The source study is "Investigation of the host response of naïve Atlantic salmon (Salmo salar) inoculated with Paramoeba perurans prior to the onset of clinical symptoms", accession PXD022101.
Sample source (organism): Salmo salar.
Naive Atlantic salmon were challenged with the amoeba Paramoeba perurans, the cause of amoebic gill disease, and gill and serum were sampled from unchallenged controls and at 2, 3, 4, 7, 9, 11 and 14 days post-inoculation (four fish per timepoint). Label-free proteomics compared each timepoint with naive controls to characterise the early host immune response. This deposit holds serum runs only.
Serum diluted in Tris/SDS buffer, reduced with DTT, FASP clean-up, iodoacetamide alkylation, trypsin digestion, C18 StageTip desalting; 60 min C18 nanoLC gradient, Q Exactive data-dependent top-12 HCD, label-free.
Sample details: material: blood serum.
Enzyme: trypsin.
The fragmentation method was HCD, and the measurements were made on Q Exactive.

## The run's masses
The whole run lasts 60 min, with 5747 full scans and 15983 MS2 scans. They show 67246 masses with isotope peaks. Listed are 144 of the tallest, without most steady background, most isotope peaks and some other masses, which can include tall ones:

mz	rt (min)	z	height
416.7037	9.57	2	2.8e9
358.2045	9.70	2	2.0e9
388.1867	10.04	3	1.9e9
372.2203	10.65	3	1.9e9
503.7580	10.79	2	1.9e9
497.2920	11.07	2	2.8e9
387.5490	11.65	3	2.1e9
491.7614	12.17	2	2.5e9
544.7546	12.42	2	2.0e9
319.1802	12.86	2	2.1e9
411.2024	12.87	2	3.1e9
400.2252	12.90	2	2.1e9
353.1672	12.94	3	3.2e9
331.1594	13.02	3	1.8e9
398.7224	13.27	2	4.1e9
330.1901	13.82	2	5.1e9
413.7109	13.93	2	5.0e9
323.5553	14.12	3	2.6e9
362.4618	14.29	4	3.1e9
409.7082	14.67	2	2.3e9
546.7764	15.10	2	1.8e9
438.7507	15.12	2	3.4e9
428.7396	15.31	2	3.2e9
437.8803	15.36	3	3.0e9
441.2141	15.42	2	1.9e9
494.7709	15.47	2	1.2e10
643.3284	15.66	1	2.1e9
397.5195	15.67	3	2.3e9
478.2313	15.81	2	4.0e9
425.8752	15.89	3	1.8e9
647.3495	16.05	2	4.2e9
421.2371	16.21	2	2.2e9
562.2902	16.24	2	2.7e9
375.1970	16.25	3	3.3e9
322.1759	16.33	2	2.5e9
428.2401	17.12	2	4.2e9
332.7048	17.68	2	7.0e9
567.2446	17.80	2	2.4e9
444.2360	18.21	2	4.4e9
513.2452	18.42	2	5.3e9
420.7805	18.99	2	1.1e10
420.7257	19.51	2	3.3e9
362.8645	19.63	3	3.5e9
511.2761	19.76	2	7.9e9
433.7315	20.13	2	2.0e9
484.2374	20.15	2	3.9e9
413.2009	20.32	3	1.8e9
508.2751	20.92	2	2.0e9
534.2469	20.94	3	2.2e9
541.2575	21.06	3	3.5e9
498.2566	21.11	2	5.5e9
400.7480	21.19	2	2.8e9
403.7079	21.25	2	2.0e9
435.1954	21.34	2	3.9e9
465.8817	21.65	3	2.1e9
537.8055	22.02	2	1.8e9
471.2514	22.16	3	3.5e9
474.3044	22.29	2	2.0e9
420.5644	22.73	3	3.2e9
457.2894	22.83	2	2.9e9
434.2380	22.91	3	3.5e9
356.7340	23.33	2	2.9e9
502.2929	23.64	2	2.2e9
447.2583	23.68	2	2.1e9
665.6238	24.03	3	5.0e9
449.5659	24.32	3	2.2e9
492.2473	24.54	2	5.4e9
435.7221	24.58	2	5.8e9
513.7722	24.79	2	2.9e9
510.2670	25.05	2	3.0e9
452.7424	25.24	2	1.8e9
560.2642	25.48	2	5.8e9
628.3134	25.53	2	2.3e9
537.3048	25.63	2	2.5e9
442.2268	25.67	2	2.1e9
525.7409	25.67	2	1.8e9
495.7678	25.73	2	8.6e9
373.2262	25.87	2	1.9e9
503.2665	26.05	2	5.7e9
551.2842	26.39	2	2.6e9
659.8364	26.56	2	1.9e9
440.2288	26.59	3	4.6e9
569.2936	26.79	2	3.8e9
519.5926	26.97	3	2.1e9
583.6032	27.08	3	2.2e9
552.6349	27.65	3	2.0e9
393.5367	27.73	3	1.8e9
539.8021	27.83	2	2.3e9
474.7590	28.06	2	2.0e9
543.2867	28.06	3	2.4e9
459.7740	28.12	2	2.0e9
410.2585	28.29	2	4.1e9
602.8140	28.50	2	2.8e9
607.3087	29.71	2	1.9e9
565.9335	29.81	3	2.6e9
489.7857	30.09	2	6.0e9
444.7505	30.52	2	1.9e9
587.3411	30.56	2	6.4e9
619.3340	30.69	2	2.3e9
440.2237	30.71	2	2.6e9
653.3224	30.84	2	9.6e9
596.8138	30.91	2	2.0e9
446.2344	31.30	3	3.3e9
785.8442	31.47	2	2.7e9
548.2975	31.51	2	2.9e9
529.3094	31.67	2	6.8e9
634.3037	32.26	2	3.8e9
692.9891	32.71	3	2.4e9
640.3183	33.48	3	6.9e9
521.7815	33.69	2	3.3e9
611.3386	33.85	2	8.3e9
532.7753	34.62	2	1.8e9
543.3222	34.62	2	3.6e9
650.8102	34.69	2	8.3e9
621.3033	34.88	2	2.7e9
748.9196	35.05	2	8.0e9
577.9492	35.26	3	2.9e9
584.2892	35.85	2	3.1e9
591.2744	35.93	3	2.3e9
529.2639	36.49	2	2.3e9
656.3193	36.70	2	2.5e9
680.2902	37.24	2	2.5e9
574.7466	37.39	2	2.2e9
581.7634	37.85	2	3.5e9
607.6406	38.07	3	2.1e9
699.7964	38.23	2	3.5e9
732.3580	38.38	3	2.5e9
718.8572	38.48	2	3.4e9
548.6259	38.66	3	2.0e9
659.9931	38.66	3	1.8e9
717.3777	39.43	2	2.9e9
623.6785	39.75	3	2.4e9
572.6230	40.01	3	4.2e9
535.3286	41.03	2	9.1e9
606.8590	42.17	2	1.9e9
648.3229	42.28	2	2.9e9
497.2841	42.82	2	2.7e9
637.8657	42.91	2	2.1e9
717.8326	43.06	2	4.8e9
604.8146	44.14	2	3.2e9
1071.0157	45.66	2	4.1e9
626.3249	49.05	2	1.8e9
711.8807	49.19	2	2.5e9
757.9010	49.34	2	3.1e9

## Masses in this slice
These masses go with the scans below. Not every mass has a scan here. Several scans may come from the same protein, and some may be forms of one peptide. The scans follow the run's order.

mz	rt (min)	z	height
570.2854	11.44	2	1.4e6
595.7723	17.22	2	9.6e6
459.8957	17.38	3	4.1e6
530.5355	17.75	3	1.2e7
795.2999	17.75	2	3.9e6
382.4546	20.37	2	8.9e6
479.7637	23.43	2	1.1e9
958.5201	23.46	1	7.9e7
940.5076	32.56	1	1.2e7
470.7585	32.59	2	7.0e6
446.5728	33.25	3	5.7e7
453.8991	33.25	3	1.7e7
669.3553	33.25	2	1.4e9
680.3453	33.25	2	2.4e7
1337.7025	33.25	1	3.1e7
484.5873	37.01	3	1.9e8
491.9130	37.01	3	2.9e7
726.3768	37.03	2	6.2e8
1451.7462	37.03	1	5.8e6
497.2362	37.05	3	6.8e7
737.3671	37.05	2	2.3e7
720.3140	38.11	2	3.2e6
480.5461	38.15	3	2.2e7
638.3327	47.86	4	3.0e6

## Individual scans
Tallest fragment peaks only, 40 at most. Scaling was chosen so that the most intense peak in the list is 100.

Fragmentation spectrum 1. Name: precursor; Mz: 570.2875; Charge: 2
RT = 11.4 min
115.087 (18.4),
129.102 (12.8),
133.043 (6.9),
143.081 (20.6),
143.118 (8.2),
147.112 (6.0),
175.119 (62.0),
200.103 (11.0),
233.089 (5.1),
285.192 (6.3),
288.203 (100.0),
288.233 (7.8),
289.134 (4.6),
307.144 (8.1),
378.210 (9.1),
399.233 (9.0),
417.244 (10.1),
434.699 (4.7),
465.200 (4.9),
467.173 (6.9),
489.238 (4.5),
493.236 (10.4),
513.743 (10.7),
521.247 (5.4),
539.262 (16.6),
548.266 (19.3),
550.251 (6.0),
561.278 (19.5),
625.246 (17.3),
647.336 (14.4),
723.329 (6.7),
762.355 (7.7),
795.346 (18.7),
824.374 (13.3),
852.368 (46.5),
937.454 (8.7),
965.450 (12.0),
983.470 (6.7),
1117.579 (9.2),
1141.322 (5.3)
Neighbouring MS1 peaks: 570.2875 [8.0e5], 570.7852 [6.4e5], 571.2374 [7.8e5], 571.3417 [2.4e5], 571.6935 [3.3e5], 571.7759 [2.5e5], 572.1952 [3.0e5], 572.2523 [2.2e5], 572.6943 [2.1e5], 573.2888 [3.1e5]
Best hit: no confident match

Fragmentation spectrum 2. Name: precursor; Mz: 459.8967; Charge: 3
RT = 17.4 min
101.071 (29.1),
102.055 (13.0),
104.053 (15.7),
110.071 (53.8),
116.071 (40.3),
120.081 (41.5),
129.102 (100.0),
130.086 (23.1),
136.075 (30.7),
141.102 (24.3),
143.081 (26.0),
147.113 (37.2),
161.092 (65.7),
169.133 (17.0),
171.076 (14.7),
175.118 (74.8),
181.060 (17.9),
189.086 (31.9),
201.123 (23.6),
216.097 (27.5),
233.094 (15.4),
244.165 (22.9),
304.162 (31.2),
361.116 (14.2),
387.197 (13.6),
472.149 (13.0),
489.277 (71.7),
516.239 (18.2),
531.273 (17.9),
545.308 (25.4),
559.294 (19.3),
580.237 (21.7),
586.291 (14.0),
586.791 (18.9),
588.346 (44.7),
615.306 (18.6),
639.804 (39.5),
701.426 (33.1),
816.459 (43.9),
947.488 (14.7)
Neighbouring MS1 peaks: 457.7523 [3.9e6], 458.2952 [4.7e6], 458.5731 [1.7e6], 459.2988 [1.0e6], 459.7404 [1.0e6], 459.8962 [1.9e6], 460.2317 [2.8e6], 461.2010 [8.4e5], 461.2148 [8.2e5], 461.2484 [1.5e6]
Best hit: TSQNMDLVK(cam)ER (prob. 0.90)
Protein: Apolipoprotein Eb (apoeb, A0A1S3N6Y0)
Marked peaks:
101.071 (29.1) immonium Q,
102.055 (13.0) immonium E,
104.053 (15.7) immonium M,
110.071 (53.8) none,
116.071 (40.3) none,
120.081 (41.5) none,
129.102 (100.0) none,
130.086 (23.1) none,
136.075 (30.7) none,
141.102 (24.3) none,
143.081 (26.0) none,
147.113 (37.2) none,
161.092 (65.7) a2,
169.133 (17.0) none,
171.076 (14.7) b2-H2O,
175.118 (74.8) y1,
181.060 (17.9) none,
189.086 (31.9) b2,
201.123 (23.6) none,
216.097 (27.5) int. SQ,
233.094 (15.4) none,
244.165 (22.9) none,
304.162 (31.2) y2,
361.116 (14.2) int. NMD,
387.197 (13.6) none,
472.149 (13.0) none,
489.277 (71.7) y3,
516.239 (18.2) none,
531.273 (17.9) y8(2+),
545.308 (25.4) none,
559.294 (19.3) none,
580.237 (21.7) none,
586.291 (14.0) y9-H2O(2+),
586.791 (18.9) y9-NH3(2+),
588.346 (44.7) y4,
615.306 (18.6) none,
639.804 (39.5) none,
701.426 (33.1) y5,
816.459 (43.9) y6,
947.488 (14.7) y7

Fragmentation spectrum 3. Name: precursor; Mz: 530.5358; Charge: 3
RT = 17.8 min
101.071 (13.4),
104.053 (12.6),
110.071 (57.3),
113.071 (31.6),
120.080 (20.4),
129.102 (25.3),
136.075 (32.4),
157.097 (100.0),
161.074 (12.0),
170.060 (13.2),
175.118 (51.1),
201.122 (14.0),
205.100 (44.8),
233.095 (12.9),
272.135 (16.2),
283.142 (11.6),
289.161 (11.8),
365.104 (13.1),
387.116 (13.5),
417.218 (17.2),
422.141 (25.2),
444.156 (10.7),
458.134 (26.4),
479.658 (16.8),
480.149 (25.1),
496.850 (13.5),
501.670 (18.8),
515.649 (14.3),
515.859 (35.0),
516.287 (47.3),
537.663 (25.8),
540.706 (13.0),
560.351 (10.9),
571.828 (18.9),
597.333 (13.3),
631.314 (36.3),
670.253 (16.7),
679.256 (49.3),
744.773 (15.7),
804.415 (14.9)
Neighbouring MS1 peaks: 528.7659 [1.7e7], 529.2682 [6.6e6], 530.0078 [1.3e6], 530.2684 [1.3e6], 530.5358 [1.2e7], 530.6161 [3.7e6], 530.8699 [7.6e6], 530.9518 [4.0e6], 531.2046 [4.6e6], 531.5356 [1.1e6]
Best hit: TMMEQNADDVQNR plus a calcium ion in place of two protons (+37.947 Da), site not determined (prob. 0.90)
Protein: Apolipoprotein Eb (apoeb, A0A1S3N6Y0)
Marked peaks:
101.071 (13.4) immonium Q,
104.053 (12.6) immonium M,
110.071 (57.3) none,
113.071 (31.6) none,
120.080 (20.4) none,
129.102 (25.3) none,
136.075 (32.4) none,
157.097 (100.0) none,
161.074 (12.0) none,
170.060 (13.2) none,
175.118 (51.1) y1,
201.122 (14.0) none,
205.100 (44.8) a2,
233.095 (12.9) b2,
272.135 (16.2) y2-NH3,
283.142 (11.6) none,
289.161 (11.8) y2,
365.104 (13.1) none,
387.116 (13.5) none,
417.218 (17.2) y3,
422.141 (25.2) none,
444.156 (10.7) none,
458.134 (26.4) none,
479.658 (16.8) none,
480.149 (25.1) none,
496.850 (13.5) y12(3+),
501.670 (18.8) none,
515.649 (14.3) none,
515.859 (35.0) none,
516.287 (47.3) y4,
537.663 (25.8) none,
540.706 (13.0) none,
560.351 (10.9) none,
571.828 (18.9) none,
597.333 (13.3) none,
631.314 (36.3) y5,
670.253 (16.7) y11-H2O(2+),
679.256 (49.3) y11(2+),
744.773 (15.7) y12(2+),
804.415 (14.9) none

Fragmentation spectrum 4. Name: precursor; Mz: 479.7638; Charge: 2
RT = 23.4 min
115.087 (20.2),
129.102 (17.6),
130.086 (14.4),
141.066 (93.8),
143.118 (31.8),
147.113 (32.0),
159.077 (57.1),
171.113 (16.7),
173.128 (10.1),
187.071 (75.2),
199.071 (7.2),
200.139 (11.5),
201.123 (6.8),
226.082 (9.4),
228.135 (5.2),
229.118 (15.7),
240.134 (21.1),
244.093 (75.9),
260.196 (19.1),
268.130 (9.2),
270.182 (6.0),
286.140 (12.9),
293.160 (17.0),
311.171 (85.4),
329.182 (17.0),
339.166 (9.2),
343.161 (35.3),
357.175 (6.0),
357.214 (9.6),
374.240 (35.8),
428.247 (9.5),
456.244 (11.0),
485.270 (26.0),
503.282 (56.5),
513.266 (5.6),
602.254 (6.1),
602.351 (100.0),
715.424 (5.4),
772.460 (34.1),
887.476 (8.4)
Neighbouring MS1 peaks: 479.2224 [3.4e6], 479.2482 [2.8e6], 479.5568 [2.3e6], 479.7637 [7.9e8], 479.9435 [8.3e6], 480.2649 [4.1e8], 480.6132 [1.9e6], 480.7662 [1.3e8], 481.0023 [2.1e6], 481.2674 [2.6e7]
Best hit: ADGLVENLK (prob. 0.99)
Protein: Apolipoprotein Eb (apoeb, A0A1S3N6Y0)
Marked peaks:
115.087 (20.2) none,
129.102 (17.6) y1-H2O,
130.086 (14.4) y1-NH3,
141.066 (93.8) none,
143.118 (31.8) int. GL-CO,
147.113 (32.0) y1,
159.077 (57.1) a2,
171.113 (16.7) int. GL,
173.128 (10.1) none,
187.071 (75.2) b2,
199.071 (7.2) none,
200.139 (11.5) int. NL-CO,
201.123 (6.8) int. VE-CO,
226.082 (9.4) b3-H2O,
228.135 (5.2) int. NL,
229.118 (15.7) int. VE,
240.134 (21.1) none,
244.093 (75.9) b3,
260.196 (19.1) y2,
268.130 (9.2) none,
270.182 (6.0) int. GLV,
286.140 (12.9) int. DGL,
293.160 (17.0) none,
311.171 (85.4) none,
329.182 (17.0) a4,
339.166 (9.2) b4-H2O,
343.161 (35.3) int. VEN,
357.175 (6.0) b4,
357.214 (9.6) y3-NH3,
374.240 (35.8) y3,
428.247 (9.5) a5,
456.244 (11.0) b5,
485.270 (26.0) y4-H2O,
503.282 (56.5) y4,
513.266 (5.6) none,
602.254 (6.1) none,
602.351 (100.0) y5,
715.424 (5.4) none,
772.460 (34.1) y7,
887.476 (8.4) y8

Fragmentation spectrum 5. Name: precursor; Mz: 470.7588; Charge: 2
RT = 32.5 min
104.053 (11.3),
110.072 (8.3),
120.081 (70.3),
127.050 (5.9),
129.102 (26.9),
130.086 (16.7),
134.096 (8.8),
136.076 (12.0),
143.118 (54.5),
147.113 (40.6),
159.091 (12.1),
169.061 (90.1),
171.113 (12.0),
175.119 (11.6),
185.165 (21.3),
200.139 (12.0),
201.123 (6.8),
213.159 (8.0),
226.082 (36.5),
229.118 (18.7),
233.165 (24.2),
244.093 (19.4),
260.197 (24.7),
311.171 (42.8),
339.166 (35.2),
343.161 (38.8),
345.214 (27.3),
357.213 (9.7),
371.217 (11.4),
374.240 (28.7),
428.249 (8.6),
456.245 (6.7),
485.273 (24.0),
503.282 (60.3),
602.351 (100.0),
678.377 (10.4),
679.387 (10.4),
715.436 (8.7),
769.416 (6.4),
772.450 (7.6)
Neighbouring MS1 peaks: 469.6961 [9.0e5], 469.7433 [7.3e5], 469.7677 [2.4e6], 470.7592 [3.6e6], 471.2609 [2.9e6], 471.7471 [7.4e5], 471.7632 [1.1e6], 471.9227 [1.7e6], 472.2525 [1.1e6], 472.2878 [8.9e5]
Compared with scan 4, the neutral mass is about 18.01 Da lighter. The peaks in common include that scan's y1, y2, y3, y4, y5 and y7. Shifted by that mass: scan 4's b2 to 169.061, b3 to 226.082, b4 to 339.166.
Best hit: AD(-h2o)GLVENLK (prob. 0.90)
Protein: Apolipoprotein Eb (apoeb, A0A1S3N6Y0)
Marked peaks:
104.053 (11.3) none,
110.072 (8.3) none,
120.081 (70.3) none,
127.050 (5.9) none,
129.102 (26.9) y1-H2O,
130.086 (16.7) y1-NH3,
134.096 (8.8) none,
136.076 (12.0) none,
143.118 (54.5) int. GL-CO,
147.113 (40.6) y1,
159.091 (12.1) none,
169.061 (90.1) b2,
171.113 (12.0) int. GL,
175.119 (11.6) none,
185.165 (21.3) int. LV-CO,
200.139 (12.0) none,
201.123 (6.8) int. VE-CO,
213.159 (8.0) int. LV,
226.082 (36.5) b3,
229.118 (18.7) int. VE,
233.165 (24.2) none,
244.093 (19.4) int. EN,
260.197 (24.7) y2,
311.171 (42.8) a4,
339.166 (35.2) b4,
343.161 (38.8) int. VEN,
345.214 (27.3) none,
357.213 (9.7) y3-NH3,
371.217 (11.4) none,
374.240 (28.7) y3,
428.249 (8.6) none,
456.245 (6.7) int. LVEN,
485.273 (24.0) y4-H2O,
503.282 (60.3) y4,
602.351 (100.0) y5,
678.377 (10.4) none,
679.387 (10.4) none,
715.436 (8.7) y6,
769.416 (6.4) none,
772.450 (7.6) y7

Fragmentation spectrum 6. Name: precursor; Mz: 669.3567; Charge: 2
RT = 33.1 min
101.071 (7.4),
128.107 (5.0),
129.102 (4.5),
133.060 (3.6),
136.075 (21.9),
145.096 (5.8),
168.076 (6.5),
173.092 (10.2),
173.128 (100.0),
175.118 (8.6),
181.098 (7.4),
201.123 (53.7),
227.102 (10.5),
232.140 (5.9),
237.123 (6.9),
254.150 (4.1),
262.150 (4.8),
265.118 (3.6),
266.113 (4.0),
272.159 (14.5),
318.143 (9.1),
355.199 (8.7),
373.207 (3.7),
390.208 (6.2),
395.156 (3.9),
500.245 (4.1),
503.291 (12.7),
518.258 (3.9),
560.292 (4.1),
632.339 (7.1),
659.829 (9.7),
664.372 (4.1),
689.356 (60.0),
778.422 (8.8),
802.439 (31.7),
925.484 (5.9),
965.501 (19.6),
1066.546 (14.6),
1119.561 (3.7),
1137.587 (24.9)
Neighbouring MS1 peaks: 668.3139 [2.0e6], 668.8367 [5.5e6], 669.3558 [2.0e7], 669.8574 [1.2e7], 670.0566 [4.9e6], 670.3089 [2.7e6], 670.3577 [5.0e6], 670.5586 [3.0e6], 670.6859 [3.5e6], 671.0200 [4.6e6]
Best hit: TVATYLGEIQSR (prob. 0.99)
Protein: Apolipoprotein Eb (apoeb, A0A1S3N6Y0)
Marked peaks:
101.071 (7.4) immonium Q,
128.107 (5.0) none,
129.102 (4.5) none,
133.060 (3.6) none,
136.075 (21.9) immonium Y,
145.096 (5.8) int. AT-CO,
168.076 (6.5) none,
173.092 (10.2) int. AT,
173.128 (100.0) a2,
175.118 (8.6) y1,
181.098 (7.4) none,
201.123 (53.7) b2,
227.102 (10.5) none,
232.140 (5.9) none,
237.123 (6.9) int. TY-CO,
254.150 (4.1) b3-H2O,
262.150 (4.8) y2,
265.118 (3.6) int. TY,
266.113 (4.0) none,
272.159 (14.5) b3,
318.143 (9.1) none,
355.199 (8.7) b4-H2O,
373.207 (3.7) b4,
390.208 (6.2) y3,
395.156 (3.9) none,
500.245 (4.1) none,
503.291 (12.7) y4,
518.258 (3.9) b5-H2O,
560.292 (4.1) y10-H2O(2+),
632.339 (7.1) y5,
659.829 (9.7) none,
664.372 (4.1) none,
689.356 (60.0) y6,
778.422 (8.8) none,
802.439 (31.7) y7,
925.484 (5.9) none,
965.501 (19.6) y8,
1066.546 (14.6) y9,
1119.561 (3.7) none,
1137.587 (24.9) y10

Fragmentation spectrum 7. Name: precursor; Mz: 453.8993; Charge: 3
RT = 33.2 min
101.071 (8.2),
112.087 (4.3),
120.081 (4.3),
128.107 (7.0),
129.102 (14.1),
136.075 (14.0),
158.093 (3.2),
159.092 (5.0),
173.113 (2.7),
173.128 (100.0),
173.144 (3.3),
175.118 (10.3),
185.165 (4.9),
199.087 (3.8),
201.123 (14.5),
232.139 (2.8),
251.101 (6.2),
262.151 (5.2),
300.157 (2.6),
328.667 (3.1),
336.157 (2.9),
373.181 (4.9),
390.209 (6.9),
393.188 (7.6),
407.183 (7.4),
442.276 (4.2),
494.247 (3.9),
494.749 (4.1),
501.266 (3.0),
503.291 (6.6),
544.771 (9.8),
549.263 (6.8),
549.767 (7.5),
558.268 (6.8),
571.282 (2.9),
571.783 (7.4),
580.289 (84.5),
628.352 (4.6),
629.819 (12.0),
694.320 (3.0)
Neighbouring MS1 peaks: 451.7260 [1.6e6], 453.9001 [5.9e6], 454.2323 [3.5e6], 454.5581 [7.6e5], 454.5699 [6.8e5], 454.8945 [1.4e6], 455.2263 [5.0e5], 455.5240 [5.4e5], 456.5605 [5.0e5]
Against scan 6, this peptide measures about 21.98 Da heavier. Recurring here: that scan's b2, y1, y2, y3 and y4.
Best hit: TVATYLGEIQSR, carrying a sodium ion in place of a proton (+21.982 Da) at an undetermined site (prob. 0.90)
Protein: Apolipoprotein Eb (apoeb, A0A1S3N6Y0)
Marked peaks:
101.071 (8.2) immonium Q,
112.087 (4.3) immonium R-NH3,
120.081 (4.3) none,
128.107 (7.0) none,
129.102 (14.1) none,
136.075 (14.0) immonium Y,
158.093 (3.2) y1-NH3,
159.092 (5.0) none,
173.113 (2.7) none,
173.128 (100.0) a2,
173.144 (3.3) none,
175.118 (10.3) y1,
185.165 (4.9) none,
199.087 (3.8) none,
201.123 (14.5) b2,
232.139 (2.8) none,
251.101 (6.2) none,
262.151 (5.2) y2,
300.157 (2.6) none,
328.667 (3.1) none,
336.157 (2.9) int. ATY,
373.181 (4.9) y3-NH3,
390.209 (6.9) y3,
393.188 (7.6) none,
407.183 (7.4) none,
442.276 (4.2) none,
494.247 (3.9) y8(2+),
494.749 (4.1) y8(2+) iso1,
501.266 (3.0) none,
503.291 (6.6) y4,
544.771 (9.8) y9(2+),
549.263 (6.8) none,
549.767 (7.5) none,
558.268 (6.8) none,
571.282 (2.9) y10-H2O(2+),
571.783 (7.4) y10-NH3(2+),
580.289 (84.5) y10(2+),
628.352 (4.6) none,
629.819 (12.0) y11(2+),
694.320 (3.0) y6-NH3

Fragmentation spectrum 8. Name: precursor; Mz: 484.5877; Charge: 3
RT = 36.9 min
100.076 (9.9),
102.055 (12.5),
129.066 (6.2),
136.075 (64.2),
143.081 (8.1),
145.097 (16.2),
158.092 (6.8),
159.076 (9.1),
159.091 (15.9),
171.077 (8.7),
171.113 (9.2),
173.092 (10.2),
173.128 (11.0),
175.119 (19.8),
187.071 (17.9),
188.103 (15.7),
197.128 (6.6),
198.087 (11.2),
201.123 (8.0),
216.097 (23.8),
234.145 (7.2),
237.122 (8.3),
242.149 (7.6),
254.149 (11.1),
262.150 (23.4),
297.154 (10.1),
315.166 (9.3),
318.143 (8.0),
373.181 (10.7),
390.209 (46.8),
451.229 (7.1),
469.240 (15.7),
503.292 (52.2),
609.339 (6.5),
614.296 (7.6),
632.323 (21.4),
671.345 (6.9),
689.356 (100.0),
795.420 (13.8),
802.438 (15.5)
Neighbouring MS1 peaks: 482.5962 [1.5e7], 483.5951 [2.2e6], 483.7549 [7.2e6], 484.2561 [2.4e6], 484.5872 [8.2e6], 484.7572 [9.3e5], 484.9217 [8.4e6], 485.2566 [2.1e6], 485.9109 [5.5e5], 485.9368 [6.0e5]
Compared with scan 6, the neutral mass is about 114.04 Da heavier. Recurring here: that scan's y1, y2, y3, y4, y6 and y7. Shifted by that mass: scan 6's b2 to 315.166 (b3 here).
Best hit: NTVATYLGEIQSR (prob. 0.99)
Protein: Apolipoprotein Eb (apoeb, A0A1S3N6Y0)
Marked peaks:
100.076 (9.9) none,
102.055 (12.5) immonium E,
129.066 (6.2) none,
136.075 (64.2) immonium Y,
143.081 (8.1) none,
145.097 (16.2) int. AT-CO,
158.092 (6.8) y1-NH3,
159.076 (9.1) int. GE-CO,
159.091 (15.9) none,
171.077 (8.7) none,
171.113 (9.2) int. VA,
173.092 (10.2) int. AT,
173.128 (11.0) int. TV-CO,
175.119 (19.8) y1,
187.071 (17.9) int. GE,
188.103 (15.7) a2,
197.128 (6.6) none,
198.087 (11.2) b2-H2O,
201.123 (8.0) int. TV,
216.097 (23.8) b2,
234.145 (7.2) none,
237.122 (8.3) none,
242.149 (7.6) int. IQ,
254.149 (11.1) none,
262.150 (23.4) y2,
297.154 (10.1) b3-H2O,
315.166 (9.3) b3,
318.143 (8.0) none,
373.181 (10.7) y3-NH3,
390.209 (46.8) y3,
451.229 (7.1) none,
469.240 (15.7) b5-H2O,
503.292 (52.2) y4,
609.339 (6.5) none,
614.296 (7.6) none,
632.323 (21.4) none,
671.345 (6.9) y6-H2O,
689.356 (100.0) y6,
795.420 (13.8) none,
802.438 (15.5) y7

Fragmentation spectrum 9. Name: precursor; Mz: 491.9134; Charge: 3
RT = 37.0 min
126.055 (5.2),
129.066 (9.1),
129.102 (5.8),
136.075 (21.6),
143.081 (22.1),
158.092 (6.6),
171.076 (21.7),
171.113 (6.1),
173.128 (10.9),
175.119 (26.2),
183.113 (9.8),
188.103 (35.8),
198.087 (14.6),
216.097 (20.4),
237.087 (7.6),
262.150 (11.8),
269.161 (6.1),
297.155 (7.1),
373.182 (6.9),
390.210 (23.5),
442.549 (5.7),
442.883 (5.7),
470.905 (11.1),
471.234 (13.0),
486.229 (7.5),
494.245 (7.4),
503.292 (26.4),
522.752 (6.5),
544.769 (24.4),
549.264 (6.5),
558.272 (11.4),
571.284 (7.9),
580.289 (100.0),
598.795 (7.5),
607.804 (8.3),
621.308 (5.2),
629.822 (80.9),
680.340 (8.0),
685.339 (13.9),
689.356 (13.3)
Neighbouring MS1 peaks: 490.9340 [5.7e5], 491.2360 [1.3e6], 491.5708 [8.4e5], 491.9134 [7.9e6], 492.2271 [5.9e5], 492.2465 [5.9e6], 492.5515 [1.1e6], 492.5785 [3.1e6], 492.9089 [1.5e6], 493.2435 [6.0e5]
Relative to scan 8, this peptide measures about 21.98 Da heavier. Recurring here: scan 8's b2, y1, y2, y3 and y4.
Best hit: NTVATYLGEIQSR with a sodium ion in place of a proton (+21.982 Da); the site is not settled (prob. 0.90)
Protein: Apolipoprotein Eb (apoeb, A0A1S3N6Y0)
Marked peaks:
126.055 (5.2) none,
129.066 (9.1) none,
129.102 (5.8) none,
136.075 (21.6) immonium Y,
143.081 (22.1) none,
158.092 (6.6) y1-NH3,
171.076 (21.7) none,
171.113 (6.1) int. VA,
173.128 (10.9) none,
175.119 (26.2) y1,
183.113 (9.8) none,
188.103 (35.8) a2,
198.087 (14.6) b2-H2O,
216.097 (20.4) b2,
237.087 (7.6) none,
262.150 (11.8) y2,
269.161 (6.1) none,
297.155 (7.1) b3-H2O,
373.182 (6.9) y3-NH3,
390.210 (23.5) y3,
442.549 (5.7) none,
442.883 (5.7) none,
470.905 (11.1) none,
471.234 (13.0) none,
486.229 (7.5) none,
494.245 (7.4) y8(2+),
503.292 (26.4) y4,
522.752 (6.5) none,
544.769 (24.4) y9(2+),
549.264 (6.5) none,
558.272 (11.4) none,
571.284 (7.9) y10-H2O(2+),
580.289 (100.0) y10(2+),
598.795 (7.5) none,
607.804 (8.3) none,
621.308 (5.2) y11-NH3(2+),
629.822 (80.9) y11(2+),
680.340 (8.0) y12(2+),
685.339 (13.9) none,
689.356 (13.3) none

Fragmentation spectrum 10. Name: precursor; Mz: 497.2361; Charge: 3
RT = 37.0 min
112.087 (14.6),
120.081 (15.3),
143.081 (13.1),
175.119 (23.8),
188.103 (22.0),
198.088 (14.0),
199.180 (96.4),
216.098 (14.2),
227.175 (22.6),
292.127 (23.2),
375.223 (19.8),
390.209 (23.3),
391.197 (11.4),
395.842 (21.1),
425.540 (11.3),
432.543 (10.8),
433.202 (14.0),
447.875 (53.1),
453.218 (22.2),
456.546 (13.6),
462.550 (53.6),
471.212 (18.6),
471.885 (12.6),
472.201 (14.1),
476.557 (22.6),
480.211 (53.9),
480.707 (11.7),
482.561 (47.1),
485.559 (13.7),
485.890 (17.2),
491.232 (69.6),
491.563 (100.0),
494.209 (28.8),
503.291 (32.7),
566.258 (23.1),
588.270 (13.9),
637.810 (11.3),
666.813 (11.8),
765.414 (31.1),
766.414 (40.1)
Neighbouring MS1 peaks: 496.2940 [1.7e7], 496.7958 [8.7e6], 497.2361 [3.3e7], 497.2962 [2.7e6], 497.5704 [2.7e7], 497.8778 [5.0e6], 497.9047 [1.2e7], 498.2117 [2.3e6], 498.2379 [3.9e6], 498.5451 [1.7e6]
Best hit: NTVATYLGEIQSR and a calcium ion in place of two protons (+37.947 Da), position not fixed by the fragments (prob. 0.40); or none of these (prob. 0.60)
Protein: Apolipoprotein Eb (apoeb, A0A1S3N6Y0), if the peptide is right
Marked peaks:
112.087 (14.6) immonium R-NH3,
120.081 (15.3) none,
143.081 (13.1) none,
175.119 (23.8) y1,
188.103 (22.0) a2,
198.088 (14.0) b2-H2O,
199.180 (96.4) none,
216.098 (14.2) b2,
227.175 (22.6) none,
292.127 (23.2) none,
375.223 (19.8) none,
390.209 (23.3) y3,
391.197 (11.4) none,
395.842 (21.1) none,
425.540 (11.3) y11(3+),
432.543 (10.8) none,
433.202 (14.0) none,
447.875 (53.1) none,
453.218 (22.2) none,
456.546 (13.6) none,
462.550 (53.6) none,
471.212 (18.6) none,
471.885 (12.6) none,
472.201 (14.1) none,
476.557 (22.6) none,
480.211 (53.9) none,
480.707 (11.7) none,
482.561 (47.1) none,
485.559 (13.7) none,
485.890 (17.2) none,
491.232 (69.6) prec-H2O(3+),
491.563 (100.0) prec-NH3(3+),
494.209 (28.8) none,
503.291 (32.7) y4,
566.258 (23.1) none,
588.270 (13.9) y10(2+),
637.810 (11.3) y11(2+),
666.813 (11.8) none,
765.414 (31.1) none,
766.414 (40.1) none

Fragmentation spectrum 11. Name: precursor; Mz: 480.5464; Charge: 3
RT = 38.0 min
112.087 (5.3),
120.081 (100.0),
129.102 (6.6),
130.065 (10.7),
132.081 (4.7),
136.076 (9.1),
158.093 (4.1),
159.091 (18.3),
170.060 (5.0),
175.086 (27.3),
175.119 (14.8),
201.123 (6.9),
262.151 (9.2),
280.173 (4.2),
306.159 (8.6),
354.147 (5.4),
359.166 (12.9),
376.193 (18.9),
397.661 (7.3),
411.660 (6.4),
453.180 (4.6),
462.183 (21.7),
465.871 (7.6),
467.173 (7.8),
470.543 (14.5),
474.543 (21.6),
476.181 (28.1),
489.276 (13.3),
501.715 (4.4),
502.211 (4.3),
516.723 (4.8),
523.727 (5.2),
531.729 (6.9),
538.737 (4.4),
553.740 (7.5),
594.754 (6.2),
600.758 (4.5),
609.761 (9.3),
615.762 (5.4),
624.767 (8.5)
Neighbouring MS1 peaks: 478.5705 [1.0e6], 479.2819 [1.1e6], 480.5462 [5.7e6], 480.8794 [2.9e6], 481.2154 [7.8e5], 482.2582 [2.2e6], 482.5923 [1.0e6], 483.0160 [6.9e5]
Best hit: FWTYVSEINSR with a calcium ion in place of two protons (+37.947 Da); the site is not settled (prob. 0.90)
Protein: Apolipoprotein Eb (apoeb, A0A1S3N6Y0)
Marked peaks:
112.087 (5.3) immonium R-NH3,
120.081 (100.0) immonium F,
129.102 (6.6) none,
130.065 (10.7) none,
132.081 (4.7) none,
136.076 (9.1) immonium Y,
158.093 (4.1) y1-NH3,
159.091 (18.3) immonium W,
170.060 (5.0) none,
175.086 (27.3) none,
175.119 (14.8) y1,
201.123 (6.9) none,
262.151 (9.2) y2,
280.173 (4.2) none,
306.159 (8.6) a2,
354.147 (5.4) none,
359.166 (12.9) y3-NH3,
376.193 (18.9) y3,
397.661 (7.3) none,
411.660 (6.4) none,
453.180 (4.6) none,
462.183 (21.7) none,
465.871 (7.6) none,
467.173 (7.8) none,
470.543 (14.5) none,
474.543 (21.6) prec-H2O(3+),
476.181 (28.1) none,
489.276 (13.3) y4,
501.715 (4.4) none,
502.211 (4.3) none,
516.723 (4.8) none,
523.727 (5.2) none,
531.729 (6.9) none,
538.737 (4.4) none,
553.740 (7.5) y9(2+),
594.754 (6.2) none,
600.758 (4.5) none,
609.761 (9.3) none,
615.762 (5.4) none,
624.767 (8.5) none

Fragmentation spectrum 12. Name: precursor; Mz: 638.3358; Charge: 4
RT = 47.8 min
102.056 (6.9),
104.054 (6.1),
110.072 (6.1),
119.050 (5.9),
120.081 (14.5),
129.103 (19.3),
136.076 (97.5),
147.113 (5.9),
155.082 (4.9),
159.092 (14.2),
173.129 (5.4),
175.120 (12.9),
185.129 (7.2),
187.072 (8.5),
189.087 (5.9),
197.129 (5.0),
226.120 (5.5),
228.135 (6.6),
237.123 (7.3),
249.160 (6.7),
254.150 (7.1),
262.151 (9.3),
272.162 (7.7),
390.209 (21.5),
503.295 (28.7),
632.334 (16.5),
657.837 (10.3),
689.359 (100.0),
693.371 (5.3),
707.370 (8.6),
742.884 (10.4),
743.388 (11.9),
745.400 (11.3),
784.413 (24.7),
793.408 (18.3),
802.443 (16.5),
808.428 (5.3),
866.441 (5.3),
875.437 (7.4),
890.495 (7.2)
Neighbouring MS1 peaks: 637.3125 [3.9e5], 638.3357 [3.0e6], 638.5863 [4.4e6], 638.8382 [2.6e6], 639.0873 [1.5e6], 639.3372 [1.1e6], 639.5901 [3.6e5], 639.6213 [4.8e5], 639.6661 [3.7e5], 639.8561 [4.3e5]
Relative to scan 8, the neutral mass is about 1098.57 Da heavier. Recurring here: scan 8's y1, y2, y3, y4, y6 and y7.
Best hit: LNKDTEEIRNTVATYLGEIQSR (prob. 0.99)
Protein: Apolipoprotein Eb (apoeb, A0A1S3N6Y0)
Marked peaks:
102.056 (6.9) immonium E,
104.054 (6.1) none,
110.072 (6.1) none,
119.050 (5.9) none,
120.081 (14.5) none,
129.103 (19.3) none,
136.076 (97.5) immonium Y,
147.113 (5.9) none,
155.082 (4.9) none,
159.092 (14.2) none,
173.129 (5.4) none,
175.120 (12.9) y1,
185.129 (7.2) none,
187.072 (8.5) int. GE,
189.087 (5.9) none,
197.129 (5.0) none,
226.120 (5.5) none,
228.135 (6.6) b2,
237.123 (7.3) none,
249.160 (6.7) none,
254.150 (7.1) int. TVA-H2O,
262.151 (9.3) y2,
272.162 (7.7) int. TVA,
390.209 (21.5) y3,
503.295 (28.7) y4,
632.334 (16.5) y5,
657.837 (10.3) b11(2+),
689.359 (100.0) y6,
693.371 (5.3) none,
707.370 (8.6) b12(2+),
742.884 (10.4) b13(2+),
743.388 (11.9) b13(2+) iso1,
745.400 (11.3) none,
784.413 (24.7) b14-H2O(2+),
793.408 (18.3) b14(2+),
802.443 (16.5) y7,
808.428 (5.3) none,
866.441 (5.3) b15-NH3(2+),
875.437 (7.4) none,
890.495 (7.2) none

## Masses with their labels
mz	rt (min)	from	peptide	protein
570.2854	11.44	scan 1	unassigned	-
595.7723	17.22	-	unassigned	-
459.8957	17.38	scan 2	TSQNMDLVK(cam)ER	apoeb
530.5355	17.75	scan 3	TMMEQNADDVQNR, carrying a calcium ion in place of two protons (+37.947 Da) at an undetermined site	apoeb
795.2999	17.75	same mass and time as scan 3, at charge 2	TMMEQNADDVQNR + a calcium ion in place of two protons (+37.947 Da) (site open)	apoeb
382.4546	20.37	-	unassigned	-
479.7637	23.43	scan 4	ADGLVENLK	apoeb
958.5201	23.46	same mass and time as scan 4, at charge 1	ADGLVENLK	apoeb
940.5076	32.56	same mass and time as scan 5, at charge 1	AD(-h2o)GLVENLK	apoeb
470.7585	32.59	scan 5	AD(-h2o)GLVENLK	apoeb
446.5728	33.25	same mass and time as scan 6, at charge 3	TVATYLGEIQSR	apoeb
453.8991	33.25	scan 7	TVATYLGEIQSR with a sodium ion in place of a proton (+21.982 Da) (unlocalised)	apoeb
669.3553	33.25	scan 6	TVATYLGEIQSR	apoeb
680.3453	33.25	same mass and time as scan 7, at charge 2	TVATYLGEIQSR, carrying a sodium ion in place of a proton (+21.982 Da) at an undetermined site	apoeb
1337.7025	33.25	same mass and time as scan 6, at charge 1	TVATYLGEIQSR	apoeb
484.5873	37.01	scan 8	NTVATYLGEIQSR	apoeb
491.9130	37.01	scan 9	NTVATYLGEIQSR plus a sodium ion in place of a proton (+21.982 Da), site not determined	apoeb
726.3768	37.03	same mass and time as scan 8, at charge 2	NTVATYLGEIQSR	apoeb
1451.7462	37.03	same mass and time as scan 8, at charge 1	NTVATYLGEIQSR	apoeb
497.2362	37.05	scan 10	NTVATYLGEIQSR, carrying a calcium ion in place of two protons (+37.947 Da) at an undetermined site (only a guess)	apoeb, if the peptide is right
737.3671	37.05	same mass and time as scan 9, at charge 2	NTVATYLGEIQSR + a sodium ion in place of a proton (+21.982 Da) (site open)	apoeb
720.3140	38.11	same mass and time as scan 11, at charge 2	FWTYVSEINSR, carrying a calcium ion in place of two protons (+37.947 Da) at an undetermined site	apoeb
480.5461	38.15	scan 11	FWTYVSEINSR with a calcium ion in place of two protons (+37.947 Da) (unlocalised)	apoeb
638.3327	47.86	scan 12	LNKDTEEIRNTVATYLGEIQSR	apoeb

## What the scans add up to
- Scans 2, 3, 4, 5, 6, 7, 8, 9, 11 and 12: 7 peptides of Apolipoprotein Eb (apoeb, A0A1S3N6Y0). These scans cover residues 38-57, 129-141 and 153-185 of its 275 residues. Scan 10 may belong here too.